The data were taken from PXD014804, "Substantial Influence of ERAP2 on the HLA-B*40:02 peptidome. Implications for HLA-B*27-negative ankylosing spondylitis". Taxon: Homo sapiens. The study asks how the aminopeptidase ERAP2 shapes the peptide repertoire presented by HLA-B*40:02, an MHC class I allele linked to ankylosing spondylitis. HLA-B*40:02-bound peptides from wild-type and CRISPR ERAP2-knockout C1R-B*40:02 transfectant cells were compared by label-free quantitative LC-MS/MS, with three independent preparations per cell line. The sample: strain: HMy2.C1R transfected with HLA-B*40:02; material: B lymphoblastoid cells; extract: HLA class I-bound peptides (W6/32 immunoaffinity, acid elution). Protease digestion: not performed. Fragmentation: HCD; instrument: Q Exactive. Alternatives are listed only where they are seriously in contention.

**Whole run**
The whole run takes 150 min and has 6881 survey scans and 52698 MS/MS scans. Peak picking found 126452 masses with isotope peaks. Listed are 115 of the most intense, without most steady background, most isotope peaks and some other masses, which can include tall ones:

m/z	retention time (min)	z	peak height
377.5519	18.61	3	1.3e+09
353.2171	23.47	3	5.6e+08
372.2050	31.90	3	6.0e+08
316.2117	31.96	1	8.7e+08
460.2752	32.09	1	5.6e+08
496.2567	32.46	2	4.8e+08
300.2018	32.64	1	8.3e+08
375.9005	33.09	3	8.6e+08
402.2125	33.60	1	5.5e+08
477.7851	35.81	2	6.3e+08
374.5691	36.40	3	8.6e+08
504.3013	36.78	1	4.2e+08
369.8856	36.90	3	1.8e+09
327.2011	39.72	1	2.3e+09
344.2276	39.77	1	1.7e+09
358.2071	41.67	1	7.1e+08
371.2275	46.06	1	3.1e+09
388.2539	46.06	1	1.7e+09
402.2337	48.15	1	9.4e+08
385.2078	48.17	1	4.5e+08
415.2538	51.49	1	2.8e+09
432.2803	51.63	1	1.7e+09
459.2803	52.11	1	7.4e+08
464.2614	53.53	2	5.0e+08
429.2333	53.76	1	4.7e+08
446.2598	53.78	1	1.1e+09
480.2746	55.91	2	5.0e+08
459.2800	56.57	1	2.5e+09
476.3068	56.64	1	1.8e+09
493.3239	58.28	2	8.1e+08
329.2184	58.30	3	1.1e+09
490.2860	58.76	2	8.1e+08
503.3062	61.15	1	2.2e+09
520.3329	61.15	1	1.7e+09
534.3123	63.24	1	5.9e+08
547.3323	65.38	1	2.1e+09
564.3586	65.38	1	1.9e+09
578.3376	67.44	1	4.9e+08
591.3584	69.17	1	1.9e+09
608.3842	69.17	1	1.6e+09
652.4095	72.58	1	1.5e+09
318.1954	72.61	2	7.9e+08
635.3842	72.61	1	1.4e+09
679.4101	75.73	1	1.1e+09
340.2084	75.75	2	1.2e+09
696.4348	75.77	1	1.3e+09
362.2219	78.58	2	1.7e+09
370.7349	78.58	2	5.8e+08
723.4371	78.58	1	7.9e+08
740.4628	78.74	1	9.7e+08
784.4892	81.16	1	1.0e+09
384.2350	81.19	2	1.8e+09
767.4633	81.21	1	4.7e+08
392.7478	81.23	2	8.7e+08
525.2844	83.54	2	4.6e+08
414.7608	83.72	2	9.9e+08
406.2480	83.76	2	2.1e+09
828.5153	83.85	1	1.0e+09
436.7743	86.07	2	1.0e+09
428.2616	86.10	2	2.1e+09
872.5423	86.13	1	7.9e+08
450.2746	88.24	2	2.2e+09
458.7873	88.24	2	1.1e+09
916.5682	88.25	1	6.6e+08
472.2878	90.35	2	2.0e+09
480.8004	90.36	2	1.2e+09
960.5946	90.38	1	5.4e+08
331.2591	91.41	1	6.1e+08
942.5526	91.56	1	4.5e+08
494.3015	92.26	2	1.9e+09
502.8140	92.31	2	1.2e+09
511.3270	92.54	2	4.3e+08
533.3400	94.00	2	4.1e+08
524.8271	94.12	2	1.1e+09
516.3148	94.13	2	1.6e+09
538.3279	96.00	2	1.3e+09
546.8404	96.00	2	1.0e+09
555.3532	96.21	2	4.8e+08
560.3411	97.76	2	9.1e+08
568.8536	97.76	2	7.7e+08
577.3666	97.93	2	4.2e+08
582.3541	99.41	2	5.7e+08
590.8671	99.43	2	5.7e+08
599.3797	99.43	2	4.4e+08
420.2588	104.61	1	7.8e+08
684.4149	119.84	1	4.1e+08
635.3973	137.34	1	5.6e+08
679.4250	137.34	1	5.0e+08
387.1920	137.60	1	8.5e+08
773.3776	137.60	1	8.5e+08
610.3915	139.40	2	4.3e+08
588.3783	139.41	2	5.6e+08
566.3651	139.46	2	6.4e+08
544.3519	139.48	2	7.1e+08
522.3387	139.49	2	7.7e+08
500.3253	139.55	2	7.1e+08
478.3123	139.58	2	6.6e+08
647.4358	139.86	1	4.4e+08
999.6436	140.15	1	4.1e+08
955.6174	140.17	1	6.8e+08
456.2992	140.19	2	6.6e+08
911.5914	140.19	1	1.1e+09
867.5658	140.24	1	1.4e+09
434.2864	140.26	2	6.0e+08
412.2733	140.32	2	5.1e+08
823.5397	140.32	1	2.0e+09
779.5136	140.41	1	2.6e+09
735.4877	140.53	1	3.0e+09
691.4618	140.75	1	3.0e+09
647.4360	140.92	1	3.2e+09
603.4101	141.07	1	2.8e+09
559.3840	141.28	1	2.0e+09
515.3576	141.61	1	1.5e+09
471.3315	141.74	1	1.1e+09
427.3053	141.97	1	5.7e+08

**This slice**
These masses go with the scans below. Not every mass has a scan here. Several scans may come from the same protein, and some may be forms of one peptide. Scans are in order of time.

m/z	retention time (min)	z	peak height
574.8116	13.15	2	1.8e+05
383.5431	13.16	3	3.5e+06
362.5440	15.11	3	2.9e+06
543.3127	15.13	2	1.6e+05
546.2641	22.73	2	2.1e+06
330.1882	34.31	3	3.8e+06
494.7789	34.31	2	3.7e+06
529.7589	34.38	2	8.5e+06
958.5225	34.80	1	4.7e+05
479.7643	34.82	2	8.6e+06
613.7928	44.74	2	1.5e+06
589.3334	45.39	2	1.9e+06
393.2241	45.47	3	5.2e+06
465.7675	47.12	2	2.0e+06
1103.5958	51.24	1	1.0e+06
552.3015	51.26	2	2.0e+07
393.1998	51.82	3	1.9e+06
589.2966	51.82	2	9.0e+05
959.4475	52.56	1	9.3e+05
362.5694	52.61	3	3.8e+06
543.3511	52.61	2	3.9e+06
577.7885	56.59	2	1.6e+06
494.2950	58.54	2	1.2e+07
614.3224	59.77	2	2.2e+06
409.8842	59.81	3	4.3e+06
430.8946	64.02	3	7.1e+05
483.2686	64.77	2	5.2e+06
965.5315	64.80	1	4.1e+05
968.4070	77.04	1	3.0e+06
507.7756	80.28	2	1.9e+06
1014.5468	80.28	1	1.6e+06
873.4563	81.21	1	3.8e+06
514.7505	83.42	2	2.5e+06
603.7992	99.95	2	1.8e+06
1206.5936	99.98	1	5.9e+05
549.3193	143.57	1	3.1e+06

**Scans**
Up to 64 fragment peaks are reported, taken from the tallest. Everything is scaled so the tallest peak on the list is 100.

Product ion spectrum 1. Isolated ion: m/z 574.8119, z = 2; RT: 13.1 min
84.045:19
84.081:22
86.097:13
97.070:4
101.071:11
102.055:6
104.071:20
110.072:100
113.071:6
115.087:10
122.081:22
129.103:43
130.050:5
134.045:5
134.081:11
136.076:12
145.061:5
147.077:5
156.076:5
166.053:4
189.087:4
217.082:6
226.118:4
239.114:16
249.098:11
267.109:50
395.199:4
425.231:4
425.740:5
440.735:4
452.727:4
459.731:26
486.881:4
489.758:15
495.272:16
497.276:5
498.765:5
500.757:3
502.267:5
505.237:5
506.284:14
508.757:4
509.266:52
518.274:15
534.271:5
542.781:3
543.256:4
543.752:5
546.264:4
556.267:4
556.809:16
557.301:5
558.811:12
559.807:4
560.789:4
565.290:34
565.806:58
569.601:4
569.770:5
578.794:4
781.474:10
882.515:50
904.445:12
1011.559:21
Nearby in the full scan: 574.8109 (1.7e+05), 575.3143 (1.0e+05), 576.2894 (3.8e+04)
Annotation: 497.276 y4; 781.474 y6 +KR; 882.515 y7 +T; 1011.559 y8 +E; 506.284 y8++; 267.109 b2 +HE; 459.731 b7++; 509.266 b8++ +V; 249.098 b2-H2O; 500.757 b8-NH3++; 239.114 a2; 565.806 prec-H2O++; 84.045 Imm-E-H2O; 84.081 Imm-K-NH3; 86.097 Imm-L/I; 102.055 Imm-E; 110.072 Imm-H
Best candidate: HETKRHEVL (99%)
Protein: Rab-like protein 3 (RABL3, Q5HYI8)

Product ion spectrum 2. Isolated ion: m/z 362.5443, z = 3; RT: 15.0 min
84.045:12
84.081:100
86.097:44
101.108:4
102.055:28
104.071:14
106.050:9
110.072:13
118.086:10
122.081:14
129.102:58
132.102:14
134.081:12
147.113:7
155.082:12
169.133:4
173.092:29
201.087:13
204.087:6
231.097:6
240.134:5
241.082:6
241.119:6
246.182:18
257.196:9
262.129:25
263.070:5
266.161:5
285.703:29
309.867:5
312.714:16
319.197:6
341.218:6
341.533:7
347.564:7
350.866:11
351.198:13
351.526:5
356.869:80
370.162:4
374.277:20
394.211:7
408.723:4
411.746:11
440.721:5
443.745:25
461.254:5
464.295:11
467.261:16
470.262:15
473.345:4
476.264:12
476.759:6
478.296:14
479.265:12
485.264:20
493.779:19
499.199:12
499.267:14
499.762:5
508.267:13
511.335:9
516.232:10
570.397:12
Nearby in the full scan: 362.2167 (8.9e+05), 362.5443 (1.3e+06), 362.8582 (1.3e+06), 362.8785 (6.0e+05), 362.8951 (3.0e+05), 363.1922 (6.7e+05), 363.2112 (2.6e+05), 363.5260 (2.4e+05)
Annotation: 118.086 y1 +V; 246.182 y2 +K; 374.277 y3 +K; 473.345 y4 +V; 570.397 y5 +P; 285.703 y5++; 479.265 y8++ +EEE; 516.232 b4; 341.218 y6-H2O++; 470.262 y8-H2O++; 240.134 b2-H2O; 241.119 b2-NH3; 370.162 b3-NH3; 499.199 b4-NH3; 476.264 b8-NH3++; 101.108 a1; 356.869 prec-NH3+++; 84.045 Imm-E-H2O; 84.081 Imm-K-NH3; 102.055 Imm-E
Best candidate: KEEEPVKKV (99%)
Protein: Heterogeneous nuclear ribonucleoprotein A/B (HNRNPAB, Q99729)

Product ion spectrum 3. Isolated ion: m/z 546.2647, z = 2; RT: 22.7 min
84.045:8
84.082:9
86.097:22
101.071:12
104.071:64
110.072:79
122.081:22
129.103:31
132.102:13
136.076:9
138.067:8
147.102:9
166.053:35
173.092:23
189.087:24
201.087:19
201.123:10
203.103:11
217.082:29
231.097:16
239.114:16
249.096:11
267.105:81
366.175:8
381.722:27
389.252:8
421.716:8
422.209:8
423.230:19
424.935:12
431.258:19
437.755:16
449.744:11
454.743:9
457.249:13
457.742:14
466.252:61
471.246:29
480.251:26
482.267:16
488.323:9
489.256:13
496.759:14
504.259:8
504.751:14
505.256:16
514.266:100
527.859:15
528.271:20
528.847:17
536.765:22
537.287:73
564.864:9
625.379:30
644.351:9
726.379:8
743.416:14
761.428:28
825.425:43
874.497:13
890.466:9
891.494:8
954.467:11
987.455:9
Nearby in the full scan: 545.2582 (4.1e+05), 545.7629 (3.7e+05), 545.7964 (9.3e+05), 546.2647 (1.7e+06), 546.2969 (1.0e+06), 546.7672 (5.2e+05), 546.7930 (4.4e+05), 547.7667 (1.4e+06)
Annotation: 166.053 y1 +M(+15.99); 267.105 y2 +T; 366.175 y3 +V; 217.082 b2 +DT; 825.425 b7; 203.103 y2-CH4SO; 189.087 a2; 514.266 prec-CH4SO++; 84.045 Imm-Q-NH3; 101.071 Imm-Q
Best candidate: DTQRPQVTM(+15.99) (55%); SEMKHLVTM(+15.99) (5%)
More than one sequence is compatible with the scan.

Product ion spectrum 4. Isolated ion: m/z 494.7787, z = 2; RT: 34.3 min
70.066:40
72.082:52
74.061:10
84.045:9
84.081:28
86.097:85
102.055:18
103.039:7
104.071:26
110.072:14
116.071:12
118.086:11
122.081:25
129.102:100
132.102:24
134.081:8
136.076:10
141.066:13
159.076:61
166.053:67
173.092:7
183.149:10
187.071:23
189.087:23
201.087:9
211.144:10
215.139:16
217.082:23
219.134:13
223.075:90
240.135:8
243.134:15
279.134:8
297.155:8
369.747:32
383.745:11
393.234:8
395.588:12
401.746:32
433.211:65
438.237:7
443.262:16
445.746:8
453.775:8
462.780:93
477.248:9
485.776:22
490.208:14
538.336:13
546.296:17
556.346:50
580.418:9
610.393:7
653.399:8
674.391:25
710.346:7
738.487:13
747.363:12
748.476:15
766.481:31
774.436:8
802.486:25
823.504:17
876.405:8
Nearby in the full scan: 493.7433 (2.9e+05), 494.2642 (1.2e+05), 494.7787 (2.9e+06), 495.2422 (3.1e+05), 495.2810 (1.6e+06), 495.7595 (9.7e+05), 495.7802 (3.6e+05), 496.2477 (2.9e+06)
Annotation: 166.053 y1 +M(+15.99); 223.075 y2 +G; 433.211 y4 +PI; 546.296 y5 +L; 674.391 y6 +K; 802.486 y7 +K; 401.746 y7++; 187.071 b2 +GE; 443.262 b4 +KK; 556.346 b5 +L; 653.399 b6 +P; 766.481 b7 +I; 383.745 b7++; 823.504 b8 +G; 610.393 y6-CH4SO; 369.747 y7-CH4SO++; 393.234 y7-NH3++; 297.155 b3-H2O; 538.336 b5-H2O; 748.476 b7-H2O; 159.076 a2; 738.487 a7; 462.780 prec-CH4SO++; 485.776 prec-H2O++; 183.149 int(LP-CO); 211.144 int(LP); 70.066 Imm-P; 84.045 Imm-E-H2O; 84.081 Imm-K-NH3; 86.097 Imm-L/I; 102.055 Imm-E
Best candidate: GEKKLPIGM(+15.99) (99%)
Protein: AP-3 complex subunit beta-1 (AP3B1, O00203)

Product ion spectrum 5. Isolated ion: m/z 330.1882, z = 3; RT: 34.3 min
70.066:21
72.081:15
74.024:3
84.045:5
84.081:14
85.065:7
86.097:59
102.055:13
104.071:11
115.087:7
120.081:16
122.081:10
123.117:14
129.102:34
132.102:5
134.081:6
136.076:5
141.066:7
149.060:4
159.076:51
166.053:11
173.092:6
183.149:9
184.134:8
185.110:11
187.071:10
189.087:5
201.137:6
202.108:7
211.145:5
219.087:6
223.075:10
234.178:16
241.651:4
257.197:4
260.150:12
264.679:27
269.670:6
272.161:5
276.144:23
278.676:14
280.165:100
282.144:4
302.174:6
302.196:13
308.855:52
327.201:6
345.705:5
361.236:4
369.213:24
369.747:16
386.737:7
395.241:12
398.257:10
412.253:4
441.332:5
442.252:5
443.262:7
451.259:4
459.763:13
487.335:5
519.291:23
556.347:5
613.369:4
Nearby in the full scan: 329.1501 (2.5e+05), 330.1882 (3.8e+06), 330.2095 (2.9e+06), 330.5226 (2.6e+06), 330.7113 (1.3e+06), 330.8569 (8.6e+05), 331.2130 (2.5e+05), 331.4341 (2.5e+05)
Same neutral mass as scan 4, at another charge and at about the same time. Recurring here: scan 4's b2, b4, b5, y1 and y2.
Annotation: 166.053 y1 +M(+15.99); 223.075 y2 +G; 187.071 b2 +GE; 443.262 b4 +KK; 556.347 b5 +L; 278.676 b5++; 327.201 b6++ +P; 412.253 b8++ +IG; 272.161 y3-CH4SO; 369.213 y4-CH4SO; 269.670 b5-H2O++; 159.076 a2; 308.855 prec-CH4SO+++; 70.066 Imm-P; 84.045 Imm-E-H2O; 84.081 Imm-K-NH3; 86.097 Imm-L/I; 102.055 Imm-E
Best candidate: GEKKLPIGM(+15.99) (99%)
Protein: AP-3 complex subunit beta-1 (AP3B1, O00203)

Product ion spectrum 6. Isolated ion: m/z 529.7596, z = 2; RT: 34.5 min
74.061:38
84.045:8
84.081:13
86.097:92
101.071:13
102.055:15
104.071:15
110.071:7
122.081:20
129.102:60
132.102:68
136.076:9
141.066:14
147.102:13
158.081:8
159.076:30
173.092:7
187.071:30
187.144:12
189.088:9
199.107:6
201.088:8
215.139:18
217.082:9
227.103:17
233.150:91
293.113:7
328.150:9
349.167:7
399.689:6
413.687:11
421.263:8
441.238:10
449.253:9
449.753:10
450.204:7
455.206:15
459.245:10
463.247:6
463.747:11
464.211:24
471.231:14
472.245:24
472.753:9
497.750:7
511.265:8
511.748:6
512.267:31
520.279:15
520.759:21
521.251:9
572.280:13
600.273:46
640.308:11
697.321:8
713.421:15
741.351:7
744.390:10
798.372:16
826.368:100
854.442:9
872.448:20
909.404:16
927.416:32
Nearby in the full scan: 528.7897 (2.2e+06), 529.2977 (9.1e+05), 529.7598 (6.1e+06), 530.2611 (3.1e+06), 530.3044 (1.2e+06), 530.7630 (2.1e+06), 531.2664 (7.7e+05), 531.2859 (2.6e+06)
Annotation: 132.102 y1 +L; 233.150 y2 +T; 459.245 y4 +PE; 744.390 y6 +RE; 872.448 y7 +Q; 187.071 b2 +GE; 471.231 b4 +QR; 600.273 b5 +E; 697.321 b6 +P; 349.167 b6++; 826.368 b7 +E; 413.687 b7++; 927.416 b8 +T; 464.211 b8++; 215.139 y2-H2O; 441.238 y4-H2O; 854.442 y7-H2O; 909.404 b8-H2O; 455.206 b8-H2O++; 159.076 a2; 572.280 a5; 798.372 a7; 520.759 prec-H2O++; 521.251 prec-NH3++; 199.107 int(EP-CO); 227.103 int(EP); 328.150 int(PET); 511.265 int(QREP); 74.061 Imm-T; 84.045 Imm-E-H2O; 86.097 Imm-L/I; 101.071 Imm-Q; 102.055 Imm-E
Best candidate: GEQREPETL (99%)
Protein: FHF complex subunit HOOK interacting protein 2A (FHIP2A, Q5W0V3)

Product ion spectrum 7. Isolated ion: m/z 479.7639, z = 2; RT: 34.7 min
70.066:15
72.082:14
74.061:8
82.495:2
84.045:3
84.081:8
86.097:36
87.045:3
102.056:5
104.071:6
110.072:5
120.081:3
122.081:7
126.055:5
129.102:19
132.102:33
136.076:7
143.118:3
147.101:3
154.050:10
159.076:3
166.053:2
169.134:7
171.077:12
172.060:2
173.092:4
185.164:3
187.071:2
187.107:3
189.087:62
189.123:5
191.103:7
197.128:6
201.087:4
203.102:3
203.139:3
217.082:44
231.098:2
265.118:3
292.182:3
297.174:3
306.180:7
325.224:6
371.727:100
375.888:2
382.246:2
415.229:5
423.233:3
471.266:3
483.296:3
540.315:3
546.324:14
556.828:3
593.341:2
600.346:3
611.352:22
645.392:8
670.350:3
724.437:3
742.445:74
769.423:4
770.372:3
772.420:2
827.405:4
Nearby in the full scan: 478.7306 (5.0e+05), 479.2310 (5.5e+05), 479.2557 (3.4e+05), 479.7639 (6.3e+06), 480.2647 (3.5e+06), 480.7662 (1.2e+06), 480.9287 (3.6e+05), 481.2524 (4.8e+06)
Annotation: 132.102 y1 +L; 203.139 y2 +A; 546.324 y6; 645.392 y7 +V; 742.445 y8 +P; 371.727 y8++; 217.082 b2 +SE; 724.437 y8-H2O; 189.087 a2; 159.076 int(GT); 169.134 int(PV-CO); 197.128 int(PV); 325.224 int(PVK); 382.246 int(PVKG); 483.296 int(PVKGT); 540.315 int(PVKGTG); 70.066 Imm-P; 72.082 Imm-V; 74.061 Imm-T; 84.045 Imm-E-H2O; 84.081 Imm-K-NH3; 86.097 Imm-L/I; 102.056 Imm-E
Best candidate: SEPVKGTGAL (99%)
Protein: Holliday junction recognition protein (HJURP, Q8NCD3)

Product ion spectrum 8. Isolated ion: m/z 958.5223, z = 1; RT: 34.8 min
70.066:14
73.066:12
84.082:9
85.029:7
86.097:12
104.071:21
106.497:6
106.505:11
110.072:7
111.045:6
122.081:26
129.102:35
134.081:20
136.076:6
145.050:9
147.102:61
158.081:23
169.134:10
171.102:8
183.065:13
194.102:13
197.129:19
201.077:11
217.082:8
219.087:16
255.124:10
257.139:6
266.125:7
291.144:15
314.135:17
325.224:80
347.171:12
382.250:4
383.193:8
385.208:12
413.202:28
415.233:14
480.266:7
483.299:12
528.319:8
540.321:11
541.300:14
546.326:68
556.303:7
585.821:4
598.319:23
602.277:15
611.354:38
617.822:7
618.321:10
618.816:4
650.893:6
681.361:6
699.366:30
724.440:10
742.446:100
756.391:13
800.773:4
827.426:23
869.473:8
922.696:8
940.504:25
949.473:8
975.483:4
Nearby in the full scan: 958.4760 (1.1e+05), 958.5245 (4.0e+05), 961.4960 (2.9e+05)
Same neutral mass as scan 7, at another charge and at about the same time. Shared peaks include that scan's b2, y6 and y8.
Annotation: 546.326 y6; 742.446 y8 +PV; 217.082 b2 +SE; 314.135 b3 +P; 413.202 b4 +V; 541.300 b5 +K; 598.319 b6 +G; 699.366 b7 +T; 756.391 b8 +G; 827.426 b9 +A; 528.319 y6-H2O; 724.440 y8-H2O; 681.361 b7-H2O; 385.208 a4; 940.504 prec-H2O; 325.224 int(PVK); 70.066 Imm-P; 84.082 Imm-K-NH3; 86.097 Imm-L/I
Best candidate: SEPVKGTGAL (99%)
Protein: Holliday junction recognition protein (HJURP, Q8NCD3)

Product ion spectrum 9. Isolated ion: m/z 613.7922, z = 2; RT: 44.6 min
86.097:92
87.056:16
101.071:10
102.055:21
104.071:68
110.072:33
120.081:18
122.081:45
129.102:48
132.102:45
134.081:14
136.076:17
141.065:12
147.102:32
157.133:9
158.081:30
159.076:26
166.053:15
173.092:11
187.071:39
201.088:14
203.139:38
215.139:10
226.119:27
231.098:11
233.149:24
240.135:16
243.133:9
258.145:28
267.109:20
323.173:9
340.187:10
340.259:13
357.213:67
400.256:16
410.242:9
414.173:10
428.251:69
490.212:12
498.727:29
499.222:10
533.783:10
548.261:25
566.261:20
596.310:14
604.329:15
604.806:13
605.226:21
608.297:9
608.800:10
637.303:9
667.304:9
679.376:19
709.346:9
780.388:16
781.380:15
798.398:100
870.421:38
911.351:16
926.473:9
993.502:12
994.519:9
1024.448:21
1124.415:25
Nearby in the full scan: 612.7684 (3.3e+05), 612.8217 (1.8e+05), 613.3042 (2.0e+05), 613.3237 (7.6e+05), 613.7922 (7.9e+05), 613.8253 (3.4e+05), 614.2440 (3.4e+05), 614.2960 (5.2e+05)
Annotation: 132.102 y1 +L; 203.139 y2 +A; 926.473 y9; 187.071 b2 +GE; 911.351 b9; 1024.448 b10 +I; 159.076 a2; 86.097 Imm-L/I; 87.056 Imm-N; 102.055 Imm-E; 110.072 Imm-H
Best candidate: GENSANSHNIAL (90%)
Protein: Nuclear pore complex protein Nup160 (NUP160, Q12769)

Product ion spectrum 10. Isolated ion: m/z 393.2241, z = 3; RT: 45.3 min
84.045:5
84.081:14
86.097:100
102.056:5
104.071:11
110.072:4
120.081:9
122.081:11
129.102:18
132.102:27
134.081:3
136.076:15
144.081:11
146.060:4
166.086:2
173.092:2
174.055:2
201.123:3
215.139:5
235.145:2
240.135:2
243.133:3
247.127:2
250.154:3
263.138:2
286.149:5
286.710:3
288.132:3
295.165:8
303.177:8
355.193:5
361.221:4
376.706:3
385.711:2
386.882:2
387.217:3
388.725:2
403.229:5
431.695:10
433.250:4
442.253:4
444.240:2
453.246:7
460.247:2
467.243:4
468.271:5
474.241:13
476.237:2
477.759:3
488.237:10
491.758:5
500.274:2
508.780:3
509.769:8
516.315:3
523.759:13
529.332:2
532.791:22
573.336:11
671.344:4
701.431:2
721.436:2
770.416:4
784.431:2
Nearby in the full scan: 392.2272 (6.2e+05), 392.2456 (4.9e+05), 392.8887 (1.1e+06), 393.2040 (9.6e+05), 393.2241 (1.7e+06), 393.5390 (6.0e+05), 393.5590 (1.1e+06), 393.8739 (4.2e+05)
Annotation: 132.102 y1 +L; 295.165 y2 +Y; 468.271 y8++; 532.791 y9++ +E; 243.133 b2 +LE; 784.431 b7; 442.253 b8++ +V; 433.250 b8-H2O++; 215.139 a2; 387.217 prec-H2O+++; 235.145 int(VY-CO); 263.138 int(VY); 286.149 int(ER); 84.045 Imm-E-H2O; 84.081 Imm-K-NH3; 86.097 Imm-L/I; 102.056 Imm-E; 136.076 Imm-Y
Best candidate: LEREAGKVYL (98%)
Protein: Core-binding factor subunit beta (CBFB, Q13951)

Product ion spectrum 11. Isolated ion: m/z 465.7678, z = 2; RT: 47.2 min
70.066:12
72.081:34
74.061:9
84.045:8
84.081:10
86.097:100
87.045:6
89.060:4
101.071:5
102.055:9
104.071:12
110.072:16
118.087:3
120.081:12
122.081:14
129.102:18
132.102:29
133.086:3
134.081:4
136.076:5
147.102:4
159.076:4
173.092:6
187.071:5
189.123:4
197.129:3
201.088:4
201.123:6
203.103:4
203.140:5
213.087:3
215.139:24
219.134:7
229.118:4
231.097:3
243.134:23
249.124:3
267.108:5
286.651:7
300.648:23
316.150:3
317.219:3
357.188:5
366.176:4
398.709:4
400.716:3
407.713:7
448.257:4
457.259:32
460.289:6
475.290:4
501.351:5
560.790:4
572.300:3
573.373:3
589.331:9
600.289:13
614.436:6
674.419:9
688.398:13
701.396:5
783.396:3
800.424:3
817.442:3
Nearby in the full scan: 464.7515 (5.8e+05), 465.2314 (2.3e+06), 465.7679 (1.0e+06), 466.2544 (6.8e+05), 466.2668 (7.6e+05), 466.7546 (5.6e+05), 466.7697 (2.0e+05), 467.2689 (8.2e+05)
Annotation: 132.102 y1 +L; 189.123 y2 +G; 317.219 y3 +K; 475.290 y5 +GT; 589.331 y6 +N; 688.398 y7 +V; 817.442 y8 +E; 243.134 b2 +LE; 201.123 y4-NH3++; 572.300 y6-NH3; 215.139 a2; 159.076 int(GT); 229.118 int(EV); 72.081 Imm-V; 74.061 Imm-T; 84.045 Imm-E-H2O; 84.081 Imm-K-NH3; 86.097 Imm-L/I; 102.055 Imm-E
Best candidate: LEVNGTKGL (99%)
Protein: Phosphatidylinositol-3,5-bisphosphate 3-phosphatase MTMR6 (MTMR6, Q9Y217)

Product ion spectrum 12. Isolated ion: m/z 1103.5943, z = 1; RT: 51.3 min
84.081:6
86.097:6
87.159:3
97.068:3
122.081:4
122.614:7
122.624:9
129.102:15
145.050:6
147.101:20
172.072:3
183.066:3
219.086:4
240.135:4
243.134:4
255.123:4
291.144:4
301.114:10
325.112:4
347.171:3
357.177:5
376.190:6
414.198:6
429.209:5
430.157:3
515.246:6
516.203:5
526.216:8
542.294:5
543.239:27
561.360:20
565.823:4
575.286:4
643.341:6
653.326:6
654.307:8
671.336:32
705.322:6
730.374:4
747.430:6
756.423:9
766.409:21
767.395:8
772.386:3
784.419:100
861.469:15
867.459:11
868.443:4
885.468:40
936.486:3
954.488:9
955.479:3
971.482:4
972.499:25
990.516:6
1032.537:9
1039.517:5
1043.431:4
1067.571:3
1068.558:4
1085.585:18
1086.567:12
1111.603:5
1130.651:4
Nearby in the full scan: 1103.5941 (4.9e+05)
Annotation: 561.360 y5; 747.430 y7 +GE; 861.469 y8 +N; 990.516 y9 +E; 243.134 b2 +IE; 357.177 b3 +N; 414.198 b4 +G; 543.239 b5 +E; 671.336 b6 +K; 784.419 b7 +I; 885.468 b8 +T; 972.499 b9 +S; 526.216 b5-NH3; 653.326 b6-H2O; 654.307 b6-NH3; 766.409 b7-H2O; 767.395 b7-NH3; 867.459 b8-H2O; 868.443 b8-NH3; 954.488 b9-H2O; 955.479 b9-NH3; 515.246 a5; 643.341 a6; 756.423 a7; 1085.585 prec-H2O; 1086.567 prec-NH3; 172.072 int(NG); 301.114 int(ENG); 429.209 int(NGEK); 430.157 int(ENGE); 84.081 Imm-K-NH3; 86.097 Imm-L/I
Best candidate: IENGEKITSL (99%)
Protein: Nuclear pore glycoprotein p62 (NUP62, P37198)

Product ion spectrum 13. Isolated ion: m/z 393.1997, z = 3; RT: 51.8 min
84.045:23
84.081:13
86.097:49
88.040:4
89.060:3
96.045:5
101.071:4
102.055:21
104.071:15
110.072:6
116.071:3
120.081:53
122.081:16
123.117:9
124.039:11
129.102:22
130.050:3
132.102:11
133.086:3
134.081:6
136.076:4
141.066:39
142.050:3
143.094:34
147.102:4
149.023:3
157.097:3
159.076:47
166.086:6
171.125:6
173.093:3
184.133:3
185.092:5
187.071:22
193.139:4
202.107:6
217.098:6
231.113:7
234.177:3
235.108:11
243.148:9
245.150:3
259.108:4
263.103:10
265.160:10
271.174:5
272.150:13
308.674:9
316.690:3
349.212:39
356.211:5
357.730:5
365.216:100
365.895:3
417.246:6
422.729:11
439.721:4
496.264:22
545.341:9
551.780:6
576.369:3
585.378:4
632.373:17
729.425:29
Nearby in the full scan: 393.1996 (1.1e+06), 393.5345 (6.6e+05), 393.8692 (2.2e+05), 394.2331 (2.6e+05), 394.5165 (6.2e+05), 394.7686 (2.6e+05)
Annotation: 132.102 y1 +L; 417.246 y3 +ER; 545.341 y4 +K; 632.373 y5 +S; 316.690 y5++; 729.425 y6 +P; 365.216 y6++; 422.729 y7++ +D; 496.264 y8++ +F; 187.071 b2 +GE; 271.174 y2-NH3; 356.211 y6-H2O++; 551.780 y9-H2O++; 159.076 a2; 157.097 int(PS-CO); 185.092 int(PS); 235.108 int(FD-CO); 263.103 int(FD); 84.045 Imm-E-H2O; 84.081 Imm-K-NH3; 86.097 Imm-L/I; 88.040 Imm-D; 102.055 Imm-E; 120.081 Imm-F
Best candidate: GEFDPSKERL (99%)
Protein: Coiled-coil domain-containing protein 106 (CCDC106, Q9BWC9)

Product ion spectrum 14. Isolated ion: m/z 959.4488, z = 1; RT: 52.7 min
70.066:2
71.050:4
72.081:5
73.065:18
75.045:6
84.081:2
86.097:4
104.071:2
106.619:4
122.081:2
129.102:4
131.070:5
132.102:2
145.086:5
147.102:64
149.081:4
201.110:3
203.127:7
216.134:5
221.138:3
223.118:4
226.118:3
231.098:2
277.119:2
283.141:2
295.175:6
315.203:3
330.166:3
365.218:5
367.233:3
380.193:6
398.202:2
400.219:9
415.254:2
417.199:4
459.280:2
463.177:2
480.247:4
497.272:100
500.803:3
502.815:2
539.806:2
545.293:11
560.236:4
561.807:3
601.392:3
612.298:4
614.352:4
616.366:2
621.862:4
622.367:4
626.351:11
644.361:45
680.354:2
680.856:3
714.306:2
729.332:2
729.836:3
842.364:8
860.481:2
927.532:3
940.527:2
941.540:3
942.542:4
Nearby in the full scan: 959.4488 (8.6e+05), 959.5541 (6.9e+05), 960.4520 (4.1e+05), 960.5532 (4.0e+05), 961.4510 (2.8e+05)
Annotation: 400.219 y4; 497.272 y5 +P; 612.298 y6 +D; 277.119 b2 +FE; 463.177 b4 +AD; 560.236 b5 +P; 714.306 b7 +PG; 842.364 b8 +Q; 480.247 y5-NH3; 283.141 int(PGQ); 380.193 int(PPGQ); 70.066 Imm-P; 72.081 Imm-V
Best candidate: FEADPPGQV (99%)
Protein: 5-hydroxymethyl-dUMP N-hydrolase (DNPH1, O43598)

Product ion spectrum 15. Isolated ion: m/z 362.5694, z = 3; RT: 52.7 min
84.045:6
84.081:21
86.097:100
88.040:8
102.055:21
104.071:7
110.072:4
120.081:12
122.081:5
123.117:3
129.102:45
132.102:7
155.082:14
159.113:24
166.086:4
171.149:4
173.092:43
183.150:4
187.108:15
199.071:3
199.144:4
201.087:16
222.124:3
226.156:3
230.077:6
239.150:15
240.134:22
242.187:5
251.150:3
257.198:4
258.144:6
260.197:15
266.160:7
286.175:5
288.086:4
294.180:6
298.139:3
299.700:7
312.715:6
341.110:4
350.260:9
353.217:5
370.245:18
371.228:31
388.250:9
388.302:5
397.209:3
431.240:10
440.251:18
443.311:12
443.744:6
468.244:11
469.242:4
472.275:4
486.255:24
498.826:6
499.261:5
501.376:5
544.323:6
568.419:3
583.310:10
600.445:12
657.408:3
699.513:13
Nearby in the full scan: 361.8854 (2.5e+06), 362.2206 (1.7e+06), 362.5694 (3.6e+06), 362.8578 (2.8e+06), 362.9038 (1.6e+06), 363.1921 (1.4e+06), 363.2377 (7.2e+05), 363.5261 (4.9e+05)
Annotation: 132.102 y1 +L; 260.197 y2 +K; 501.376 y4 +IK; 600.445 y5 +V; 699.513 y6 +V; 350.260 y6++; 443.311 y8++ +SV; 201.087 b2 +AE; 486.255 b5 +SVV; 242.187 y2-H2O; 498.826 y9-H2O++; 468.244 b5-H2O; 173.092 a2; 286.175 int(SVV); 84.045 Imm-E-H2O; 84.081 Imm-K-NH3; 86.097 Imm-L/I; 102.055 Imm-E
Best candidate: AESVVVIKKL (99%)
Protein: AP-3 complex subunit beta-1 (AP3B1, O00203) (or a close relative)

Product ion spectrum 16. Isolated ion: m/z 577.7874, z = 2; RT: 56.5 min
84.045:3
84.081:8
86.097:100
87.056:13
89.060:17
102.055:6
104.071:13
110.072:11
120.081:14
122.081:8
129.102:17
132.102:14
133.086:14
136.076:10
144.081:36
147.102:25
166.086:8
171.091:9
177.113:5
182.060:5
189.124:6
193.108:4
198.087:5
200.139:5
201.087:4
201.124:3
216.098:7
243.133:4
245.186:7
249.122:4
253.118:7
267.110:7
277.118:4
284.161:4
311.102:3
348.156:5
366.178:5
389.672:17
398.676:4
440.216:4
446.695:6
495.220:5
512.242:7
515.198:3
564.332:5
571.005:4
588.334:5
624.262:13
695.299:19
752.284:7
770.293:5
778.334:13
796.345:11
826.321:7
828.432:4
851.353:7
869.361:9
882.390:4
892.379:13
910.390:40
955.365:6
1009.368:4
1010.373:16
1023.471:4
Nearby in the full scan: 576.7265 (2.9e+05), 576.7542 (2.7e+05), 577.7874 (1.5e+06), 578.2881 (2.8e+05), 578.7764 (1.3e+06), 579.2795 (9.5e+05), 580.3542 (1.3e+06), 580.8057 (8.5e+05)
Annotation: 132.102 y1 +L; 245.186 y2 +I; 267.110 b2 +HE; 366.178 b3 +V; 495.220 b4 +E; 624.262 b5 +E; 695.299 b6 +A; 348.156 b6++; 796.345 b7 +T; 398.676 b7++; 910.390 b8 +N; 1023.471 b9 +I; 512.242 b9++; 778.334 b7-H2O; 389.672 b7-H2O++; 892.379 b8-H2O; 446.695 b8-H2O++; 882.390 a8; 198.087 int(TN-H2O); 201.087 int(EA); 216.098 int(TN); 84.045 Imm-E-H2O; 86.097 Imm-L/I; 87.056 Imm-N; 102.055 Imm-E; 110.072 Imm-H
Best candidate: HEVEEATNIL (99%)
Protein: Arf-GAP with coiled-coil, ANK repeat and PH domain-containing protein 2 (ACAP2, Q15057)

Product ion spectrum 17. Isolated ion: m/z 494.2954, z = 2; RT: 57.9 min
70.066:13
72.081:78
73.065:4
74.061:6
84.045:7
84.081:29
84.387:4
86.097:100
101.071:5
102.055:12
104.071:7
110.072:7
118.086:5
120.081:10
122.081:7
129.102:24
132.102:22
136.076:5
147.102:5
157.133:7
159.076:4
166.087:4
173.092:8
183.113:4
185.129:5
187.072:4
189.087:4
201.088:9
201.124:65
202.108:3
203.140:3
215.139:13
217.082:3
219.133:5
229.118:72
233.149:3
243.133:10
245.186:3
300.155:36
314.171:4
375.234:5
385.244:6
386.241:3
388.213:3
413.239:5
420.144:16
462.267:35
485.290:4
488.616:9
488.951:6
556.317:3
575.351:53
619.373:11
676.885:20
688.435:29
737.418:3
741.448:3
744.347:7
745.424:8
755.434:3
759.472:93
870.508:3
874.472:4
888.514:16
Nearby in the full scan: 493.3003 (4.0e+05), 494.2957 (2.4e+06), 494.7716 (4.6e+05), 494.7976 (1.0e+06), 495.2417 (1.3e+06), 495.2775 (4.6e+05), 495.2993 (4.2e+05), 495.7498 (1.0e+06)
Annotation: 118.086 y1 +V; 219.133 y2 +T; 375.234 y3 +R; 462.267 y4 +S; 575.351 y5 +L; 688.435 y6 +L; 759.472 y7 +A; 888.514 y8 +E; 229.118 b2 +VE; 300.155 b3 +A; 413.239 b4 +L; 870.508 b8; 201.124 a2; 385.244 a4; 485.290 prec-H2O++; 157.133 int(AL-CO); 173.092 int(EA-CO); 185.129 int(AL); 201.088 int(EA); 314.171 int(EAL); 72.081 Imm-V; 74.061 Imm-T; 84.045 Imm-E-H2O; 86.097 Imm-L/I; 102.055 Imm-E
Best candidate: VEALLSRTV (99%)
Protein: Integral membrane protein 2A (ITM2A, O43736)

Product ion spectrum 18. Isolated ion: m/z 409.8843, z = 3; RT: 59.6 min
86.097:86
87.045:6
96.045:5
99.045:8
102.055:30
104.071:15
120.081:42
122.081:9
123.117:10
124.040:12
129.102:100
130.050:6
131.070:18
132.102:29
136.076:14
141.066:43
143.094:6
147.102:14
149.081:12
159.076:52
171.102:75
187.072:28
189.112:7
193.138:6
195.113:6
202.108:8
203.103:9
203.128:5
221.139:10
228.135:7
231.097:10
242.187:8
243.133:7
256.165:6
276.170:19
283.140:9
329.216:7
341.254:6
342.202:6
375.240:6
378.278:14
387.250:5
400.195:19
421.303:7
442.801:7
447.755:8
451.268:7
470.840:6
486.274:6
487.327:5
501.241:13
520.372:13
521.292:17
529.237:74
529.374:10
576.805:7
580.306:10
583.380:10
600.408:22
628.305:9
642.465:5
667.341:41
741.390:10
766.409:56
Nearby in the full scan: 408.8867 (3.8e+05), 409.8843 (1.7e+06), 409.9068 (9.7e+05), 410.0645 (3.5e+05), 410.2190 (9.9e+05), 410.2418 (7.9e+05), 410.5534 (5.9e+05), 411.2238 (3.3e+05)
Annotation: 132.102 y1 +L; 451.268 y3 +RY; 580.306 y4 +E; 667.341 y5 +S; 766.409 y6 +V; 447.755 y7++ +K; 521.292 y8++ +F; 187.072 b2 +GE; 576.805 y9-H2O++; 159.076 a2; 375.240 int(FKV); 86.097 Imm-L/I; 102.055 Imm-E; 120.081 Imm-F; 136.076 Imm-Y
Best candidate: GEFKVSERYL (99%)
Protein: Branched-chain-amino-acid aminotransferase, cytosolic (BCAT1, P54687)
Probable co-eluting peptide: RENEVLKVQL (3+, m/z 409.91): 400.195 b3; 487.327 y4; 529.237 b4; 600.408 y5; 628.305 b5; 741.390 b6

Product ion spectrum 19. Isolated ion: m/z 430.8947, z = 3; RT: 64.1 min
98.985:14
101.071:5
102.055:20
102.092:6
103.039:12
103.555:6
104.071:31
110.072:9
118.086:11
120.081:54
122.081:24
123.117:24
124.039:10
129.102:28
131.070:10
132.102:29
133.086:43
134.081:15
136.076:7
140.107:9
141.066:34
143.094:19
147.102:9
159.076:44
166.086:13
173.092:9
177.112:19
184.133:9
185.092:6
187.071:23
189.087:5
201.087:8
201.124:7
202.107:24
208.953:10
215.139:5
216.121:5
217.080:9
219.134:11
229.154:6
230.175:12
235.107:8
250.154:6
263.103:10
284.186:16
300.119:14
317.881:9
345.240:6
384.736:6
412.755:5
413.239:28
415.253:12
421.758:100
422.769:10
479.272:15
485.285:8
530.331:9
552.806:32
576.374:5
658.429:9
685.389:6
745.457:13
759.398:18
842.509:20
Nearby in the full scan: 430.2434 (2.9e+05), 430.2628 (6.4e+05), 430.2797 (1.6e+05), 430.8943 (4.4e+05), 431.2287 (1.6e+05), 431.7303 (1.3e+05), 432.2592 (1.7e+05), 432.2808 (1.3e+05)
Relative to scan 13, the neutral mass is about 113.09 Da heavier. Recurring here: scan 13's b2 and y1. Moved by the same mass, divided by the ion's charge: scan 13's y3 to 530.331 (y4 here), y4 to 658.429 (y5 here), y5 to 745.457 (y6 here), y6 to 842.509 (y7 here), y6++ to 421.758 (y7++ here).
Annotation: 132.102 y1 +L; 530.331 y4 +ERL; 658.429 y5 +K; 745.457 y6 +S; 842.509 y7 +P; 421.758 y7++; 479.272 y8++ +D; 552.806 y9++ +F; 187.071 b2 +GE; 412.755 y7-H2O++; 159.076 a2; 300.119 int(DPS); 102.055 Imm-E; 120.081 Imm-F
Best candidate: GEFDPSKERLL (99%)
Protein: Coiled-coil domain-containing protein 106 (CCDC106, Q9BWC9)

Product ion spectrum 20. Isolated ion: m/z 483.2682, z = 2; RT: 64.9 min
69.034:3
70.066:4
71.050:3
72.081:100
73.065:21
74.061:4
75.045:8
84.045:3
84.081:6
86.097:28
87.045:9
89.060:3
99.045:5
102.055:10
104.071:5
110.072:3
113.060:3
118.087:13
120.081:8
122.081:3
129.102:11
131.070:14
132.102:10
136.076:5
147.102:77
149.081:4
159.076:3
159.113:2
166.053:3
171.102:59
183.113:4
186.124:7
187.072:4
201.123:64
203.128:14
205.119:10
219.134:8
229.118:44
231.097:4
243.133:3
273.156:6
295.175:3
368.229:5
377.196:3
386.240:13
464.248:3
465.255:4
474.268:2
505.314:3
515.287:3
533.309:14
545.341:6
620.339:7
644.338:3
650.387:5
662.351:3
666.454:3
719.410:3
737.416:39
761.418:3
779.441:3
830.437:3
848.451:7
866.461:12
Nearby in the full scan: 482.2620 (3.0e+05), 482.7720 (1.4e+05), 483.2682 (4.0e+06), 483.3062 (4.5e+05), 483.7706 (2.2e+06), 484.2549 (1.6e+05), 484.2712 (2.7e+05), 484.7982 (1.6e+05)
Annotation: 118.087 y1 +V; 205.119 y2 +S; 650.387 y6; 737.416 y7 +S; 866.461 y8 +E; 229.118 b2 +VE; 761.418 b7; 848.451 b8 +S; 719.410 y7-H2O; 830.437 b8-H2O; 201.123 a2; 474.268 prec-H2O++; 186.124 int(GK); 273.156 int(SGK); 386.240 int(SGKL); 72.081 Imm-V; 84.045 Imm-E-H2O; 84.081 Imm-K-NH3; 86.097 Imm-L/I; 102.055 Imm-E; 120.081 Imm-F
Best candidate: VESGKLFSV (99%)
Protein: Nuclear pore complex protein Nup160 (NUP160, Q12769)

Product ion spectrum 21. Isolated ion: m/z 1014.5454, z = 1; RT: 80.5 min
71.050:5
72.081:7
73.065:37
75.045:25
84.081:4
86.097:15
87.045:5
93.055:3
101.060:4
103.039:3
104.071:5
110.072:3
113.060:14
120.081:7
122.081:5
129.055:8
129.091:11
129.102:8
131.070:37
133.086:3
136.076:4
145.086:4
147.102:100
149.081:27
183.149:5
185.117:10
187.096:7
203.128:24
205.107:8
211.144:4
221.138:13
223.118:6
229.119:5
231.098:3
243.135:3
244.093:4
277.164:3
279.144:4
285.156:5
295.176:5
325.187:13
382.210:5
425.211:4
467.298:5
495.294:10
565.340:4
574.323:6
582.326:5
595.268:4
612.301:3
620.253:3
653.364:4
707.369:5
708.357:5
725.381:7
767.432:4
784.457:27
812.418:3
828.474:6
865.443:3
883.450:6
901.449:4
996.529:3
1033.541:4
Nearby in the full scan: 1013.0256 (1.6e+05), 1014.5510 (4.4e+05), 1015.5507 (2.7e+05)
Annotation: 574.323 y6; 784.457 y8 +PI; 231.098 b2 +TE; 612.301 b6; 725.381 b7 +L; 812.418 b8 +S; 883.450 b9 +A; 767.432 y8-NH3; 595.268 b6-NH3; 707.369 b7-H2O; 708.357 b7-NH3; 865.443 b9-H2O; 996.529 prec-H2O; 86.097 Imm-L/I
Best candidate: TEPINGLSAL (99%)
Protein: Ankyrin repeat and EF-hand domain-containing protein 1 (ANKEF1, Q9NU02)

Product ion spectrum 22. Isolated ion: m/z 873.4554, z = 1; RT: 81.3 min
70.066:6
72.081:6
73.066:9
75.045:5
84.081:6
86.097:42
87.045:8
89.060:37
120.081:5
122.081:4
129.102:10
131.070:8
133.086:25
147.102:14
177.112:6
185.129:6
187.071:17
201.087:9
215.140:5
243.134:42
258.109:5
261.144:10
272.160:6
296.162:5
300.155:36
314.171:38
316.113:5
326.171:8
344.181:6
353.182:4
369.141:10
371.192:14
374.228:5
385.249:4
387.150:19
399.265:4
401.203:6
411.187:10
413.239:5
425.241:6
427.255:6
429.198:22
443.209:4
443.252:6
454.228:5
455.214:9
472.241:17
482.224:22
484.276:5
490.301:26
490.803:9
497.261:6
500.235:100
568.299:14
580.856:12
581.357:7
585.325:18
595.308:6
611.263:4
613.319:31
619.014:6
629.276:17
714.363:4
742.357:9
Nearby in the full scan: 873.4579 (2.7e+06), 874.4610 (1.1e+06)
Annotation: 261.144 y2 +EL; 374.228 y3 +I; 187.071 b2 +GE; 300.155 b3 +I; 429.198 b4 +E; 500.235 b5 +A; 613.319 b6 +I; 742.357 b7 +E; 243.134 y2-H2O; 427.255 y4-H2O; 411.187 b4-H2O; 482.224 b5-H2O; 595.308 b6-H2O; 272.160 a3; 401.203 a4; 472.241 a5; 585.325 a6; 714.363 a7; 296.162 int(IEA-H2O); 314.171 int(IEA); 86.097 Imm-L/I
Best candidate: GEIEAIEL (98%)
Protein: Heterogeneous nuclear ribonucleoprotein A/B (HNRNPAB, Q99729)

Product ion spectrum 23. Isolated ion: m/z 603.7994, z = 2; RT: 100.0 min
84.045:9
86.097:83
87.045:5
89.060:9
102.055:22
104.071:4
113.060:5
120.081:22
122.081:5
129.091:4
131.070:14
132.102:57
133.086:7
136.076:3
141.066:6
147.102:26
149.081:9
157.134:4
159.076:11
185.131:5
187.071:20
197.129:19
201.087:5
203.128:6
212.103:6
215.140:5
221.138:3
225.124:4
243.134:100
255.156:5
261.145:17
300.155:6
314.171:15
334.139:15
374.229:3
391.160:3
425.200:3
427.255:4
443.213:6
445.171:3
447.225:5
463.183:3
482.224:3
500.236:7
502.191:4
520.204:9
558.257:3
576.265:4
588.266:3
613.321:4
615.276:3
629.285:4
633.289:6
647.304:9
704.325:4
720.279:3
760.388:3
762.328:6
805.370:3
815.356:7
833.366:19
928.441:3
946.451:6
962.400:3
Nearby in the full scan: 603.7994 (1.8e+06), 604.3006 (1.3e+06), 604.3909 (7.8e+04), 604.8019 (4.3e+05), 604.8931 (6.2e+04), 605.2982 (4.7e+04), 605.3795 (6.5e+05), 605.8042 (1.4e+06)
Against scan 22, the neutral mass is about 333.14 Da heavier. Recurring here: that scan's b2, y2 and y3. Shifted by that mass: that scan's b3 to 633.289 (b6 here), b4 to 762.328 (b7 here), b5 to 833.366 (b8 here), b6 to 946.451 (b9 here).
Annotation: 132.102 y1 +L; 261.145 y2 +E; 374.229 y3 +I; 187.071 b2 +GE; 334.139 b3 +F; 391.160 b4 +G; 520.204 b5 +E; 633.289 b6 +I; 762.328 b7 +E; 833.366 b8 +A; 946.451 b9 +I; 243.134 y2-H2O; 427.255 y4-H2O; 502.191 b5-H2O; 615.276 b6-H2O; 815.356 b8-H2O; 928.441 b9-H2O; 159.076 a2; 805.370 a8; 157.134 int(AI-CO); 185.131 int(AI); 201.087 int(EA); 300.155 int(GEI); 314.171 int(IEA); 443.213 int(EIEA); 447.225 int(FGEI); 463.183 int(EFGE); 84.045 Imm-E-H2O; 86.097 Imm-L/I; 102.055 Imm-E; 120.081 Imm-F
Best candidate: GEFGEIEAIEL (99%)
Protein: Heterogeneous nuclear ribonucleoprotein A/B (HNRNPAB, Q99729)

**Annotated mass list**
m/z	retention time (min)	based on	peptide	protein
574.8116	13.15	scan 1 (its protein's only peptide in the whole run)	HETKRHEVL	RABL3 (rests on one peptide)
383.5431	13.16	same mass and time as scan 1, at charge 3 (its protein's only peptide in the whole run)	HETKRHEVL	RABL3 (rests on one peptide)
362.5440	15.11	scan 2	KEEEPVKKV	HNRNPAB
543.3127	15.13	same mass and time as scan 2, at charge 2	KEEEPVKKV	HNRNPAB
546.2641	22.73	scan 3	DTQRPQVTM(+15.99) (uncertain)	-
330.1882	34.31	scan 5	GEKKLPIGM(+15.99)	AP3B1
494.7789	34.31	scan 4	GEKKLPIGM(+15.99)	AP3B1
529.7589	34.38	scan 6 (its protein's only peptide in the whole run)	GEQREPETL	FHIP2A (rests on one peptide)
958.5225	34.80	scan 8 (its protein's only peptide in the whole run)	SEPVKGTGAL	HJURP (rests on one peptide)
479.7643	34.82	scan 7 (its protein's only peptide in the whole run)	SEPVKGTGAL	HJURP (rests on one peptide)
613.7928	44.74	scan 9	GENSANSHNIAL	NUP160
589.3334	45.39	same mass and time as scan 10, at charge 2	LEREAGKVYL	CBFB
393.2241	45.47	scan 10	LEREAGKVYL	CBFB
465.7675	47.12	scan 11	LEVNGTKGL	MTMR6
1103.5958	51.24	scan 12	IENGEKITSL	NUP62
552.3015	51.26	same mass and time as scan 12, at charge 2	IENGEKITSL	NUP62
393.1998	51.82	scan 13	GEFDPSKERL	CCDC106
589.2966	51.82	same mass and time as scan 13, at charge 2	GEFDPSKERL	CCDC106
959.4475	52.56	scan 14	FEADPPGQV	DNPH1
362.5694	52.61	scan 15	AESVVVIKKL	AP3B1 (or a close relative)
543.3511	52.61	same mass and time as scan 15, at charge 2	AESVVVIKKL	AP3B1 (or a close relative)
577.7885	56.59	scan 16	HEVEEATNIL	ACAP2
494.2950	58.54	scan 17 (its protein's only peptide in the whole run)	VEALLSRTV	ITM2A (rests on one peptide)
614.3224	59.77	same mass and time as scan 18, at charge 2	GEFKVSERYL	BCAT1
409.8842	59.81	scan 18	GEFKVSERYL	BCAT1
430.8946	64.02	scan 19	GEFDPSKERLL	CCDC106
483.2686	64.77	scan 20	VESGKLFSV	NUP160
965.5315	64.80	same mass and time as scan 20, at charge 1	VESGKLFSV	NUP160
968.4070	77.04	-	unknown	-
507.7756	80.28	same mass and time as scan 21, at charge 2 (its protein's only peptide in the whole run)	TEPINGLSAL	ANKEF1 (rests on one peptide)
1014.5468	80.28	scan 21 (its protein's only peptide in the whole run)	TEPINGLSAL	ANKEF1 (rests on one peptide)
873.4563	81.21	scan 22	GEIEAIEL	HNRNPAB
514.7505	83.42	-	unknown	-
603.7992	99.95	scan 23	GEFGEIEAIEL	HNRNPAB
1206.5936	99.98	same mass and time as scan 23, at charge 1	GEFGEIEAIEL	HNRNPAB
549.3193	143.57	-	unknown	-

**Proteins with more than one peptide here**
- Scans 2, 22 and 23: 3 peptides of Heterogeneous nuclear ribonucleoprotein A/B (HNRNPAB, Q99729). These scans cover residues 175-185 and 203-211 of its 332 residues.
- Scans 4, 5 and 15: 2 peptides of AP-3 complex subunit beta-1 (AP3B1, O00203). These scans cover residues 459-468 and 920-928 of its 1094 residues. 1 of the peptides could also come from a close relative.
- Scans 9 and 20: 2 peptides of Nuclear pore complex protein Nup160 (NUP160, Q12769). These scans cover residues 89-97 and 1397-1408 of its 1436 residues.
- Scans 13 and 19: 2 peptides of Coiled-coil domain-containing protein 106 (CCDC106, Q9BWC9). These scans cover residues 234-244 of its 280 residues.